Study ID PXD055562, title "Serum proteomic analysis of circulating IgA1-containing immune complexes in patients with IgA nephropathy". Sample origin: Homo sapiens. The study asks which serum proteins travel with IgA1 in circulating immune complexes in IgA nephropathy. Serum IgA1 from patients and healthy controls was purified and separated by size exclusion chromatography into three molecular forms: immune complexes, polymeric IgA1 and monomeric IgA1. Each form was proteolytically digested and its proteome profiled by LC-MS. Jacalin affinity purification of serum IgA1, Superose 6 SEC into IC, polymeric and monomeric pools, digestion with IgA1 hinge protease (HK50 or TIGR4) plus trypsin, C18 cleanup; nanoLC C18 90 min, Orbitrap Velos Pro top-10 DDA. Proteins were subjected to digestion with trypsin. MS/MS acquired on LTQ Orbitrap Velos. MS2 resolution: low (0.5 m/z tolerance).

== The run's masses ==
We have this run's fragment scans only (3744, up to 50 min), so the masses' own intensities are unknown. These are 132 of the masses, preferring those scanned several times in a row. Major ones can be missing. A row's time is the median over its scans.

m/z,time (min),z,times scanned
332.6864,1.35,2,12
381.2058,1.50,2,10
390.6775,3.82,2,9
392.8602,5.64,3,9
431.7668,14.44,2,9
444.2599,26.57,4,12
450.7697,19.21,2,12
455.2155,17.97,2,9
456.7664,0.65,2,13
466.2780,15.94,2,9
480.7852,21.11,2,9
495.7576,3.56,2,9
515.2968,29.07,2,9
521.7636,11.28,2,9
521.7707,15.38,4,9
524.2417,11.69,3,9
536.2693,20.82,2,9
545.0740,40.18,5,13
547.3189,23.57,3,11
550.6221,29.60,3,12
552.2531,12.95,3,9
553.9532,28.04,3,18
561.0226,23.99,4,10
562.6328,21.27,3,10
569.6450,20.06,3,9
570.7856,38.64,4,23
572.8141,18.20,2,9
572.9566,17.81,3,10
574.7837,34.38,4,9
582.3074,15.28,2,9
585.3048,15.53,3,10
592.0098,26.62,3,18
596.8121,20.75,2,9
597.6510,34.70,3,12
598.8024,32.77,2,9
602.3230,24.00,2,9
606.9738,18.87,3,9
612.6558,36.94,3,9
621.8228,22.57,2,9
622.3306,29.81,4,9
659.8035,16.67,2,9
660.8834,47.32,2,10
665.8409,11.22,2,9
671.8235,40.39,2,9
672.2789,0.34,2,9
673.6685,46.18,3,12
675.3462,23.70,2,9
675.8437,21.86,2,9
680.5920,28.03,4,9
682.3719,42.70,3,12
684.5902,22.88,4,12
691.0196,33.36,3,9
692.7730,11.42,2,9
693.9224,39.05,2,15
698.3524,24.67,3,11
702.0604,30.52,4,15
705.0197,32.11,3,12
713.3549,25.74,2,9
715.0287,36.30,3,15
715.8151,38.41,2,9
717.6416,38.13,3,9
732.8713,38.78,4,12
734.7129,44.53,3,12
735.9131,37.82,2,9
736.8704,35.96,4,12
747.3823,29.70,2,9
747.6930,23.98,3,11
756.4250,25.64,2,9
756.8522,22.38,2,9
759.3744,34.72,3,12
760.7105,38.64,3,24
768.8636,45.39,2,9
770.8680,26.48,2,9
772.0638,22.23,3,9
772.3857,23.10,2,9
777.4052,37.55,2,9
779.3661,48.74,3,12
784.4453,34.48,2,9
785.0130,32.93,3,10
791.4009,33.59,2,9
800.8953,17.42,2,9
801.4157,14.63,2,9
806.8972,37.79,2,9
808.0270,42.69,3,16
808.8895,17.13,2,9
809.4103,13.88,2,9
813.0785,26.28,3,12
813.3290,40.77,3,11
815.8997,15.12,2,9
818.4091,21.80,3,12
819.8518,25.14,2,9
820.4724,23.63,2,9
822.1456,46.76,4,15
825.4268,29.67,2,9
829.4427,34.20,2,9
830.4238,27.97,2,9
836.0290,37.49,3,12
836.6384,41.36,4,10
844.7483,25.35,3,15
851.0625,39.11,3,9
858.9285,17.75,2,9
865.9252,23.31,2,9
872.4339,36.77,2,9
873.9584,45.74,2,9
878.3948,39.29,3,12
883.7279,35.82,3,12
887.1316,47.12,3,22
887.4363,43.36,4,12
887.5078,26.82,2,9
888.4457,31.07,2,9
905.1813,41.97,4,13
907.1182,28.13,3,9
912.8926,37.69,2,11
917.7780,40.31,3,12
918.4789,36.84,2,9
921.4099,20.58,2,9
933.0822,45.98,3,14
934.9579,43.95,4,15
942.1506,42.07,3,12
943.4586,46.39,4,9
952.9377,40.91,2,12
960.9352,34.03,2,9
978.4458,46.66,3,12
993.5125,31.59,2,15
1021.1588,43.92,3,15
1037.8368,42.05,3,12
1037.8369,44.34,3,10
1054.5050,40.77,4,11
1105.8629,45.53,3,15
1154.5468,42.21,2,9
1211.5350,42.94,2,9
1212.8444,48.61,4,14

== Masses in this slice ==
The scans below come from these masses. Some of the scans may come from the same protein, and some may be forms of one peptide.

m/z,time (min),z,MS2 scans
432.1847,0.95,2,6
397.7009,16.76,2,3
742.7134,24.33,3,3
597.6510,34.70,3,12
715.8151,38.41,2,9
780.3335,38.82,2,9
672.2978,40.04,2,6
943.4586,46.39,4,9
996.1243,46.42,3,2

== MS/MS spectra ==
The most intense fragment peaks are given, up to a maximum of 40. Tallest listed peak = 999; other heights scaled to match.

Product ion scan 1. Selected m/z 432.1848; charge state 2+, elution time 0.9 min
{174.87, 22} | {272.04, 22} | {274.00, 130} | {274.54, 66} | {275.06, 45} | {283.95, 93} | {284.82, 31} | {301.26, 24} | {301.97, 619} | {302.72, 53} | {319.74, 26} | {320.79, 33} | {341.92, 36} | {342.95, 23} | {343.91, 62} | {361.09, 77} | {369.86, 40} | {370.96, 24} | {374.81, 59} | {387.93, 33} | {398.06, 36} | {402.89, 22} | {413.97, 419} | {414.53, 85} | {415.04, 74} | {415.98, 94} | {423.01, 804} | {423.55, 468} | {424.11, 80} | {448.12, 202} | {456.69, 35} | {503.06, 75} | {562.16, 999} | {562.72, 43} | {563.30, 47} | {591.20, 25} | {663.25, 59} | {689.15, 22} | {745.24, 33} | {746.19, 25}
Peak annotations: 361.09 y3, 448.12 y4, 562.16 y5, 301.97 b2, 415.98 b3, 503.06 b4, 689.15 b6, 283.95 b2-H2O, 398.06 b3-H2O, 274.00 a2, 423.01 precursor-H2O²⁺
Leading candidate: DWNSGER [98%]
From: Immunoglobulin heavy constant mu (IGHM, P01871)

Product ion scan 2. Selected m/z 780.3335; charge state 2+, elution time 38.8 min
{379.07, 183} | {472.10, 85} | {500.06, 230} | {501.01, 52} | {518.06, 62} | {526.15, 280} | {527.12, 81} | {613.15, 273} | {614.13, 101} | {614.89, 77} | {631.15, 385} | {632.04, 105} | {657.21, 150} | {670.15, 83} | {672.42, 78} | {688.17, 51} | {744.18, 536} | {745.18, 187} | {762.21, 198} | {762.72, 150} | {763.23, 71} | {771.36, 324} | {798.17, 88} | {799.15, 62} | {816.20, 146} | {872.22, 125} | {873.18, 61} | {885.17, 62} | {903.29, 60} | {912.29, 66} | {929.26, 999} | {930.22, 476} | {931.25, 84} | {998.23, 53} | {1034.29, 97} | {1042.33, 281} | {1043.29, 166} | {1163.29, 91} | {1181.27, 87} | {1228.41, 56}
Peak annotations: 379.07 y3, 526.15 y4, 657.21 y5, 744.18 y6, 872.22 y7, 929.26 y8, 1042.33 y9, 1228.41 y10, 672.42 y11²⁺, 518.06 b4, 631.15 b5, 688.17 b6, 816.20 b7, 903.29 b8, 1034.29 b9, 1181.27 b10, 912.29 y8-NH3, 500.06 b4-H2O, 613.15 b5-H2O, 670.15 b6-H2O, 798.17 b7-H2O, 885.17 b8-H2O, 1163.29 b10-H2O, 771.36 precursor-H2O²⁺, 527.12 y4 isotope, 614.13 b5-H2O isotope, 632.04 b5 isotope, 745.18 y6 isotope, 873.18 y7 isotope, 930.22 y8 isotope, 1043.29 y9 isotope
Leading candidate: ESDWLGQSMFTCR [99%]
From: Immunoglobulin heavy constant mu (IGHM, P01871)

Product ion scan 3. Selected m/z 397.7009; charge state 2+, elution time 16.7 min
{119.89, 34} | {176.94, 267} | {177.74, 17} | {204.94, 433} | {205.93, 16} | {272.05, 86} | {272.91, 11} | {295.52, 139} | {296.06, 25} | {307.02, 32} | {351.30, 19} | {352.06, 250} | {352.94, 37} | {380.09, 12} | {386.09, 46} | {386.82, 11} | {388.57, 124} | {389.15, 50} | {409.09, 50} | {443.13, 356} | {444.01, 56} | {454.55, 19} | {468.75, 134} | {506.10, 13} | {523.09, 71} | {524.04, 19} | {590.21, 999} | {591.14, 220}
Peak annotations: 272.05 y2, 386.09 y3, 443.13 y4, 590.21 y5, 295.52 y5²⁺, 204.94 b2, 352.06 b3, 409.09 b4, 523.09 b5, 176.94 a2, 388.57 precursor-H2O²⁺, 119.89 immonium F, 352.94 b3 isotope, 444.01 y4 isotope, 524.04 b5 isotope, 591.14 y5 isotope
Leading candidate: GFFGNPR [98%]
From: Immunoglobulin heavy constant mu (IGHM, P01871) (or a close relative)

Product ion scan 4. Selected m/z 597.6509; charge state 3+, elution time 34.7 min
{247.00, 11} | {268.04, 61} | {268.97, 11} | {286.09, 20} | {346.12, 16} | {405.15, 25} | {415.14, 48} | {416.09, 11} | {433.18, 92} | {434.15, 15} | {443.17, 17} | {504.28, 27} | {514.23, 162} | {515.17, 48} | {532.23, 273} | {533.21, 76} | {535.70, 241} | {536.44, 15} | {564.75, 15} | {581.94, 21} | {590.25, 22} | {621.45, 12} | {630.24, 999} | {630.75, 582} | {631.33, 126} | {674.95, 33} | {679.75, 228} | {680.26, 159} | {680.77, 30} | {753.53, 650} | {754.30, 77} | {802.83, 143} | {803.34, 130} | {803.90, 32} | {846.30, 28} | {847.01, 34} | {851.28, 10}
Peak annotations: 590.25 y5, 581.94 y10²⁺, 630.24 y11²⁺, 679.75 y12²⁺, 753.53 y13²⁺, 802.83 y14²⁺, 535.70 y14³⁺, 846.30 y15²⁺, 433.18 b4, 532.23 b5, 674.95 b12²⁺, 268.04 b3-H2O, 415.14 b4-H2O, 514.23 b5-H2O, 405.15 a4, 504.28 a5, 416.09 b4-H2O isotope, 434.15 b4 isotope, 515.17 b5-H2O isotope
Leading candidate: VSVFVPPRDGFFGNPR [99%]
From: Immunoglobulin heavy constant mu (IGHM, P01871) (or a close relative)

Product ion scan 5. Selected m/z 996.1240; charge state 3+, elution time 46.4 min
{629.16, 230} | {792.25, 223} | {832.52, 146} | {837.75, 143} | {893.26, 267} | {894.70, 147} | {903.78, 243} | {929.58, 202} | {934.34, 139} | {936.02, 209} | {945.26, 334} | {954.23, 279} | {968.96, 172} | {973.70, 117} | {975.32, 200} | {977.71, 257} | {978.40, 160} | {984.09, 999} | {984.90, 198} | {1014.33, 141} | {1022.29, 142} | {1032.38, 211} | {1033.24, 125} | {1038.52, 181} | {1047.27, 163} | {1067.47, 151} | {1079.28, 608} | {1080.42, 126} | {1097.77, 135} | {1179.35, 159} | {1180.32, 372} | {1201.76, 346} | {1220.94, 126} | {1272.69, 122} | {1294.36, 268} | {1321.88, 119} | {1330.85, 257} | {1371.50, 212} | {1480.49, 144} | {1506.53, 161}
Peak annotations: 629.16 y6, 792.25 y7, 893.26 y8, 1022.29 y9, 1079.28 y10, 1180.32 y11, 1294.36 y12, 1480.49 y13, 934.34 y16²⁺, 977.71 y17²⁺, 1032.38 b9, 1506.53 b13, 903.78 b15²⁺, 954.23 b16²⁺, 1047.27 b18²⁺, 1097.77 b19²⁺, 1179.35 b20²⁺, 1330.85 b23²⁺, 1014.33 b9-H2O, 837.75 b14-H2O²⁺, 945.26 b16-H2O²⁺, 1038.52 b18-H2O²⁺, 1220.94 b21-H2O²⁺, 1371.50 b24-H2O²⁺, 1033.24 b9 isotope, 1080.42 y10 isotope
Leading candidate: YFAHSILTVSEEEWNTGETYTCVVAH [90%]
From: Immunoglobulin heavy constant mu (IGHM, P01871)

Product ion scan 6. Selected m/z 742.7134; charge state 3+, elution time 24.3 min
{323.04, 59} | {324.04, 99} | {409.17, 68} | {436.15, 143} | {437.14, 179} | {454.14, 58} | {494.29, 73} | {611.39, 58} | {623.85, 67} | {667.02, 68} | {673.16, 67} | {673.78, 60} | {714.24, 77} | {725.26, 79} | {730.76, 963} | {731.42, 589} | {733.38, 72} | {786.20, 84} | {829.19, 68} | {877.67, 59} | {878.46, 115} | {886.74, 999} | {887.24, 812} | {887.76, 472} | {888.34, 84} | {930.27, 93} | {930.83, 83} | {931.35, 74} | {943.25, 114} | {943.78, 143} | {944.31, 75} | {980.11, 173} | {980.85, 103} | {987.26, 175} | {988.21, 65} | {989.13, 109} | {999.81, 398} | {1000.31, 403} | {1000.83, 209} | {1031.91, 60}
Peak annotations: 714.24 y6, 829.19 y7, 930.27 y8, 987.26 y9, 494.29 y9²⁺, 623.85 y11²⁺, 673.16 y12²⁺, 730.76 y13²⁺, 886.74 y16²⁺, 943.78 y17²⁺, 1000.31 y18²⁺, 667.02 y18³⁺, 454.14 b4, 989.13 b18²⁺, 323.04 b3-H2O, 324.04 b3-NH3, 436.15 b4-H2O, 437.14 b4-NH3, 611.39 b11-H2O²⁺, 980.11 b18-H2O²⁺, 786.20 y14-NH3²⁺ or y14-H2O²⁺, 930.83 b17-NH3²⁺ or b17-H2O²⁺, 988.21 y9 isotope
Leading candidate: QVLLPSKDVMQGTDEHVVCK [99%]
From: Immunoglobulin heavy constant mu (IGHM, P01871)

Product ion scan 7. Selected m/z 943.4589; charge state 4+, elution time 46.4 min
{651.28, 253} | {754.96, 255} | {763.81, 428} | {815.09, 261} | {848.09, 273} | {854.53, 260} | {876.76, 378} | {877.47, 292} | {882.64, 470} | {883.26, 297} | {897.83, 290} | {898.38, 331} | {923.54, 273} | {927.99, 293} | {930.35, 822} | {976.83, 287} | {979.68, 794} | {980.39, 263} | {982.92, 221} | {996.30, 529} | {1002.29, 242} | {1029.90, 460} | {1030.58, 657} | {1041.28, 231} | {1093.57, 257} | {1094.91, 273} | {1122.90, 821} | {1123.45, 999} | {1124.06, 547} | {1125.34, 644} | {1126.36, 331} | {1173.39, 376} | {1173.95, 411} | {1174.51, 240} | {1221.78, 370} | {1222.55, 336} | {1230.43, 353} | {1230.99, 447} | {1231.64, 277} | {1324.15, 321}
Peak annotations: none
Leading candidate: not identified

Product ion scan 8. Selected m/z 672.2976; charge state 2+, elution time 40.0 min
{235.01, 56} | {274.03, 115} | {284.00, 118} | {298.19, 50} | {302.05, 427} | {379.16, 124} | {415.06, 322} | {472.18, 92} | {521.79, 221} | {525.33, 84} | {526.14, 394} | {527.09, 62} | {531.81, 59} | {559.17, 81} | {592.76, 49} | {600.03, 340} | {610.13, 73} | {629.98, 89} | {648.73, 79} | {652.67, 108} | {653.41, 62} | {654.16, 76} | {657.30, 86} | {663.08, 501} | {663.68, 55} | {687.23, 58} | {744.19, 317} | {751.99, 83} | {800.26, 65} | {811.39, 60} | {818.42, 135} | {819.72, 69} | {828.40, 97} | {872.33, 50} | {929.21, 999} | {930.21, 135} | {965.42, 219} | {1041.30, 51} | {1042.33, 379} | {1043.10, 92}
Relative to scan 2, this peptide measures about 216.07 Da lighter. The peaks in common include that scan's y3, y4, y5, y6, y7, y8 and y9. Moved by the same mass: scan 2's b4 to 302.05 (b2 here), b5 to 415.06 (b3 here), b6 to 472.18 (b4 here), b7 to 600.03 (b5 here), b8 to 687.23 (b6 here).
Peak annotations: 379.16 y3, 526.14 y4, 657.30 y5, 744.19 y6, 872.33 y7, 929.21 y8, 1042.33 y9, 521.79 y9²⁺, 302.05 b2, 415.06 b3, 472.18 b4, 600.03 b5, 687.23 b6, 818.42 b7, 965.42 b8, 284.00 b2-H2O, 800.26 b7-H2O, 274.03 a2, 663.08 precursor-H2O²⁺, 527.09 y4 isotope, 930.21 y8 isotope
Leading candidate: DWLGQSMFTCR [99%]
From: Immunoglobulin heavy constant mu (IGHM, P01871)

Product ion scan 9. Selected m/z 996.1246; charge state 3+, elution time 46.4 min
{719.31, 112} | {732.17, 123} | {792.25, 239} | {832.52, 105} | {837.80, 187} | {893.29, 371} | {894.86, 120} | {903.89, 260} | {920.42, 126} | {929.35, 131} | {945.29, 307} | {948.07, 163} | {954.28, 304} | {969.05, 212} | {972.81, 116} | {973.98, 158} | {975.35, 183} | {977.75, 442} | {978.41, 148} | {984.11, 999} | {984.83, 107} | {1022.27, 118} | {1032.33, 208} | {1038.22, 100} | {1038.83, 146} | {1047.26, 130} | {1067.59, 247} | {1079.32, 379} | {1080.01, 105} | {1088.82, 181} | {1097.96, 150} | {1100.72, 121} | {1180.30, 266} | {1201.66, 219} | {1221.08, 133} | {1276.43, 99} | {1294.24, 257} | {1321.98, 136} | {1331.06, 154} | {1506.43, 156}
Same precursor as scan 5 and at about the same time. The peaks in common include that scan's b23²⁺, y7, y8, y9, y10, y11, y12 and y17²⁺.
Peak annotations: 792.25 y7, 893.29 y8, 1022.27 y9, 1079.32 y10, 1180.30 y11, 1294.24 y12, 977.75 y17²⁺, 719.31 b6, 1032.33 b9, 1506.43 b13, 903.89 b15²⁺, 954.28 b16²⁺, 1047.26 b18²⁺, 1097.96 b19²⁺, 1331.06 b23²⁺, 1276.43 y12-H2O, 837.80 b14-H2O²⁺, 894.86 b15-H2O²⁺, 945.29 b16-H2O²⁺, 973.98 b17-H2O²⁺, 1088.82 b19-H2O²⁺, 1221.08 b21-H2O²⁺, 1321.98 b23-H2O²⁺
Leading candidate: YFAHSILTVSEEEWNTGETYTCVVAH [90%]
From: Immunoglobulin heavy constant mu (IGHM, P01871)

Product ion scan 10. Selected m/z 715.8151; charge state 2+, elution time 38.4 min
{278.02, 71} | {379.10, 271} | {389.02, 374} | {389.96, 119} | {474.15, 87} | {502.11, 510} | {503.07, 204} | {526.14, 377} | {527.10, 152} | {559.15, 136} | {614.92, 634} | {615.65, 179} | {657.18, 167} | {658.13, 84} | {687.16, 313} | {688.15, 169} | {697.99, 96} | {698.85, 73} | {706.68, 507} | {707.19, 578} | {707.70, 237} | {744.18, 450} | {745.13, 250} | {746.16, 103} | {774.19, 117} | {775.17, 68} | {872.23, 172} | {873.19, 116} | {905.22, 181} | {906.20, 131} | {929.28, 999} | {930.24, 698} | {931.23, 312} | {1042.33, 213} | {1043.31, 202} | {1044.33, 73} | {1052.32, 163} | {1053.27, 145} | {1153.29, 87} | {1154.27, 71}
Against scan 8, the neutral mass is about 87.04 Da heavier. The peaks in common include that scan's y3, y4, y5, y6, y7, y8 and y9. Moved by the same mass: that scan's b2 to 389.02 (b3 here), b3 to 502.11 (b4 here), b4 to 559.15 (b5 here), b5 to 687.16 (b6 here), b6 to 774.19 (b7 here).
Peak annotations: 278.02 y2, 379.10 y3, 526.14 y4, 657.18 y5, 744.18 y6, 872.23 y7, 929.28 y8, 1042.33 y9, 614.92 y10²⁺, 389.02 b3, 502.11 b4, 559.15 b5, 687.16 b6, 774.19 b7, 905.22 b8, 1052.32 b9, 1153.29 b10, 474.15 a4, 706.68 precursor-H2O²⁺, 389.96 b3 isotope, 503.07 b4 isotope, 527.10 y4 isotope, 658.13 y5 isotope, 688.15 b6 isotope, 745.13 y6 isotope, 775.17 b7 isotope, 873.19 y7 isotope, 906.20 b8 isotope, 930.24 y8 isotope, 1154.27 b10 isotope
Leading candidate: SDWLGQSMFTCR [99%]
From: Immunoglobulin heavy constant mu (IGHM, P01871)

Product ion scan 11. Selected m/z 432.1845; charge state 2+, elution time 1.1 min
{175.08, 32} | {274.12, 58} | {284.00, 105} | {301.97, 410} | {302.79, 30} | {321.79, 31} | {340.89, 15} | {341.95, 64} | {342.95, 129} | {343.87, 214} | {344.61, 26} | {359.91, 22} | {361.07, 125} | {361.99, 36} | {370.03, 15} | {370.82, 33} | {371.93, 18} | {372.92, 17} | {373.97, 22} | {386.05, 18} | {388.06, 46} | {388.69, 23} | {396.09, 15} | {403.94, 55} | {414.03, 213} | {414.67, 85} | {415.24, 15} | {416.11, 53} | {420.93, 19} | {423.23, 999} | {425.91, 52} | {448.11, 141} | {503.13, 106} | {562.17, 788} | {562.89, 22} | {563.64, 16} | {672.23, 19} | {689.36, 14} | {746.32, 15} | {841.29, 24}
Same precursor as scan 1 and at about the same time. Shared peaks include scan 1's b2, b3, b4, y3, y4 and y5.
Peak annotations: 175.08 y1, 361.07 y3, 448.11 y4, 562.17 y5, 301.97 b2, 416.11 b3, 503.13 b4, 284.00 b2-H2O, 274.12 a2, 388.06 a3, 423.23 precursor-H2O²⁺, 361.99 y3 isotope
Leading candidate: DWNSGER [90%]
From: Immunoglobulin heavy constant mu (IGHM, P01871)

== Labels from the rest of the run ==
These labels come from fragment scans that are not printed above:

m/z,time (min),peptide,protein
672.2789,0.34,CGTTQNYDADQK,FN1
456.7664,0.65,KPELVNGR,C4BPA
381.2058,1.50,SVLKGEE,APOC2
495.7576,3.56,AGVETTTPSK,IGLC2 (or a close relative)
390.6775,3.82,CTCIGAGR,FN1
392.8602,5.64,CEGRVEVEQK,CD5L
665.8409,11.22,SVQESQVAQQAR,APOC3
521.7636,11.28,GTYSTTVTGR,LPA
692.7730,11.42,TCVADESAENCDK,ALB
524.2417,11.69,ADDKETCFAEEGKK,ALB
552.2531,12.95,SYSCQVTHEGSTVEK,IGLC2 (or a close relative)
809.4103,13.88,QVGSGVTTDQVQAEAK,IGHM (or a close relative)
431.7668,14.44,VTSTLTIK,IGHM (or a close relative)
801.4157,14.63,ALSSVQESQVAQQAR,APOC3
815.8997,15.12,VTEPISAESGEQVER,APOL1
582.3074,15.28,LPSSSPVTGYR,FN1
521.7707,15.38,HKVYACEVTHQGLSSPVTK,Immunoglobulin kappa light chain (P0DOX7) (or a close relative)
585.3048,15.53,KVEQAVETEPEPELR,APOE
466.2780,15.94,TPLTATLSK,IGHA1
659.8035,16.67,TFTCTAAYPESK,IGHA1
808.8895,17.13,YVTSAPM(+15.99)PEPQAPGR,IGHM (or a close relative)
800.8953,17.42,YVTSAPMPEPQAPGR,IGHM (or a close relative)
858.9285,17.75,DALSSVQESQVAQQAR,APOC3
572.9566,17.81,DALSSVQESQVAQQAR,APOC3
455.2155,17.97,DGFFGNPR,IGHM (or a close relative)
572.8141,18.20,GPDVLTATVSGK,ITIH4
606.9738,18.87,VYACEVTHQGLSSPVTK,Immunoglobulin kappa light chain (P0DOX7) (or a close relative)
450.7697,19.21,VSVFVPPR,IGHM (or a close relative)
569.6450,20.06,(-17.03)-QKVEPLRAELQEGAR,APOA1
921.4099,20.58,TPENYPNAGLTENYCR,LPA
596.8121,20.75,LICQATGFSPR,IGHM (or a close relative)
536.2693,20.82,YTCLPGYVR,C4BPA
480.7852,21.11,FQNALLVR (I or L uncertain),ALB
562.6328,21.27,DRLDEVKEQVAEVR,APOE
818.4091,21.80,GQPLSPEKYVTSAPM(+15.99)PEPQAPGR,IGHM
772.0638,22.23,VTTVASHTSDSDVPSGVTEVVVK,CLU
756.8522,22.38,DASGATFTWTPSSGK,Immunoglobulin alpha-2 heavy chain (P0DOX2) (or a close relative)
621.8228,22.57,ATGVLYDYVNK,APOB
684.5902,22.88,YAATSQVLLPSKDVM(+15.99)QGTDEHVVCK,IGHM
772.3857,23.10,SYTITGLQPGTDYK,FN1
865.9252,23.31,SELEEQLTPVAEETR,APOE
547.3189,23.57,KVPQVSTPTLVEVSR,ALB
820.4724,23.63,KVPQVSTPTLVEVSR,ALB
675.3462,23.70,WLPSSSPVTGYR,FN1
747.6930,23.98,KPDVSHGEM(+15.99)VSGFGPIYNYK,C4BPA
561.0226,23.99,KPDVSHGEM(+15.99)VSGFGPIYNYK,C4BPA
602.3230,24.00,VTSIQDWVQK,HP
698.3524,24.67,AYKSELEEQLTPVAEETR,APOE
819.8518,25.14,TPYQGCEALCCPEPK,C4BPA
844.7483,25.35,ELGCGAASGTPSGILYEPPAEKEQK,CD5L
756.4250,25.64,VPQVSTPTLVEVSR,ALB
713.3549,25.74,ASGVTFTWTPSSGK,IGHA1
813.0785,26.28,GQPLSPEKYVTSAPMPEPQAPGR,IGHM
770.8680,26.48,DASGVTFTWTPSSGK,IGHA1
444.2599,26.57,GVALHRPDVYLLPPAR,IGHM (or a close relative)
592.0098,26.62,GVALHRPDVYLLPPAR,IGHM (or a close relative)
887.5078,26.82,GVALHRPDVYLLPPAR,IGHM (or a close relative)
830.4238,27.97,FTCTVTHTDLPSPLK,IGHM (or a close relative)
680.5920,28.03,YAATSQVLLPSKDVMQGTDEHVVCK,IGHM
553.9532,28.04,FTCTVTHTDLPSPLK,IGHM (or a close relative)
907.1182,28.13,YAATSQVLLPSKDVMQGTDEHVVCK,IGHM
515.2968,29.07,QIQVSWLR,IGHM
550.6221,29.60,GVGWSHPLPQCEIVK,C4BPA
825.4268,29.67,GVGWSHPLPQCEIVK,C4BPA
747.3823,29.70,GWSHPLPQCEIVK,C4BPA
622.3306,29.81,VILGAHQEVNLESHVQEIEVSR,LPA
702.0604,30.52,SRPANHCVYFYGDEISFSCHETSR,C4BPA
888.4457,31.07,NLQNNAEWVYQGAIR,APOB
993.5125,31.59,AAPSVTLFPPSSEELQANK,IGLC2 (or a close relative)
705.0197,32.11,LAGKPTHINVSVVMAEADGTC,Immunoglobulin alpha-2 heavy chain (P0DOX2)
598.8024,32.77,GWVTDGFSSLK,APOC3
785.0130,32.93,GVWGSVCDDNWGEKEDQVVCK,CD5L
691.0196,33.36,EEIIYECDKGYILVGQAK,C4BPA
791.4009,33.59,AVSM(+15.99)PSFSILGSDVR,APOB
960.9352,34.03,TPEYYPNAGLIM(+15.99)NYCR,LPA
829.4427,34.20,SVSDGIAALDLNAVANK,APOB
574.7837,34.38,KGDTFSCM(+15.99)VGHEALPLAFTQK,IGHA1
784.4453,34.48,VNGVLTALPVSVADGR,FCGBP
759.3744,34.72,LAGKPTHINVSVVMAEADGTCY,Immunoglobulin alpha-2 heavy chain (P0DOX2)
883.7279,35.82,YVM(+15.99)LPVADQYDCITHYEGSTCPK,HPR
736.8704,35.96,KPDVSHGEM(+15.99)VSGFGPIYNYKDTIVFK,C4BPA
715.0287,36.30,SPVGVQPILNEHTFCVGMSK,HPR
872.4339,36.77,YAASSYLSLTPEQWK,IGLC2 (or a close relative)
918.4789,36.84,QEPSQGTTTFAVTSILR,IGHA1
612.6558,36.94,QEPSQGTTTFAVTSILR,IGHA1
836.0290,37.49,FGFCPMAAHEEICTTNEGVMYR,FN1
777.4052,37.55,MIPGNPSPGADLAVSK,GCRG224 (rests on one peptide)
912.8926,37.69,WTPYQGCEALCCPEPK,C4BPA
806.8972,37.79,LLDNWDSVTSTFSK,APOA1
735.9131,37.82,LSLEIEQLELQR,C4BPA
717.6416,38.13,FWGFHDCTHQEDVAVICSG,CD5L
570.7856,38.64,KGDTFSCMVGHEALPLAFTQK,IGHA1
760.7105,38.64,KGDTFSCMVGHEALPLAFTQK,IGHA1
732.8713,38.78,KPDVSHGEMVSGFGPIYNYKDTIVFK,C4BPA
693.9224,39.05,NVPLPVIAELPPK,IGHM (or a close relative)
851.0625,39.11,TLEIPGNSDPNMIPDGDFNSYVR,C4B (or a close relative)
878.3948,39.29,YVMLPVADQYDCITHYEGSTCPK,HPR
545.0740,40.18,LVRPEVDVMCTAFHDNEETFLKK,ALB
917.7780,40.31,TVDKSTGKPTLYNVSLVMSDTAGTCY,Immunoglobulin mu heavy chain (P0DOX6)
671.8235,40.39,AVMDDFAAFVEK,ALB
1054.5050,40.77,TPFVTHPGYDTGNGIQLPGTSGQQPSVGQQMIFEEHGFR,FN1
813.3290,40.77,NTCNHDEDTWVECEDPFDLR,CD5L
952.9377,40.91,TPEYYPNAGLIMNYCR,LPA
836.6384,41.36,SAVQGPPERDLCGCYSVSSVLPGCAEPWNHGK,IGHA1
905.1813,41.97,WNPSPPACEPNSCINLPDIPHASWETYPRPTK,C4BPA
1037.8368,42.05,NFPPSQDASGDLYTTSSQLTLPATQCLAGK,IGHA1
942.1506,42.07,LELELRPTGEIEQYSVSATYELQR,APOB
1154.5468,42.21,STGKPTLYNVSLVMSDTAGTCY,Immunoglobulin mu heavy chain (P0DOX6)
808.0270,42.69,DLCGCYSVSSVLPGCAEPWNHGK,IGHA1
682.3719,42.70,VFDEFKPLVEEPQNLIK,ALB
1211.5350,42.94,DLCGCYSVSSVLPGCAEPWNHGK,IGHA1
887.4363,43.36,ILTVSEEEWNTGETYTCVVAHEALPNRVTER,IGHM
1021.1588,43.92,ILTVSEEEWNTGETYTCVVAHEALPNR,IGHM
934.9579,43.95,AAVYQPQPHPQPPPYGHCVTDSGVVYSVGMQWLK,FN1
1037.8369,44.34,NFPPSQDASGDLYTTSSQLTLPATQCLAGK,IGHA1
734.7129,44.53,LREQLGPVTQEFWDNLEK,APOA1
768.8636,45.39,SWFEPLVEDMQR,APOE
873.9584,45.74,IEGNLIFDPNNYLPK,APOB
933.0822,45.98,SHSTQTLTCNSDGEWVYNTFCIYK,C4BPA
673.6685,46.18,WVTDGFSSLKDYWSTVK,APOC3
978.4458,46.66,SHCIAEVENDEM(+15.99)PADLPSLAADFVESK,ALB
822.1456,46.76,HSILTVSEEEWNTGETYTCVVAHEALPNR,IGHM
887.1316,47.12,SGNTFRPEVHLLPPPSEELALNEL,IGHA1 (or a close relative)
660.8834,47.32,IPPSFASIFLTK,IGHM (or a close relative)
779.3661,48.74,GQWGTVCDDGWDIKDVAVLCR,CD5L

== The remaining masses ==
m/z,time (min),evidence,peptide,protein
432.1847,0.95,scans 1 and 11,DWNSGER,IGHM
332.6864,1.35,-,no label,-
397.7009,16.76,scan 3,GFFGNPR,IGHM (or a close relative)
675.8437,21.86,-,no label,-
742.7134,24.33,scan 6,QVLLPSKDVMQGTDEHVVCK,IGHM
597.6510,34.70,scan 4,VSVFVPPRDGFFGNPR,IGHM (or a close relative)
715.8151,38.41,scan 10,SDWLGQSMFTCR,IGHM
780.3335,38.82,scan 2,ESDWLGQSMFTCR,IGHM
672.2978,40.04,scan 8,DWLGQSMFTCR,IGHM
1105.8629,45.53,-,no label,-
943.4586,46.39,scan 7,no label,-
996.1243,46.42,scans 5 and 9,YFAHSILTVSEEEWNTGETYTCVVAH,IGHM
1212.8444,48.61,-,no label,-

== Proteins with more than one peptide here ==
- Scans 1, 2, 3, 4, 5, 6, 8, 9, 10 and 11: 8 peptides of Immunoglobulin heavy constant mu (IGHM, P01871). These scans cover residues 70-89, 113-128, 186-198, 294-300 and 392-417 of its 474 residues. 2 of the peptides could also come from a close relative.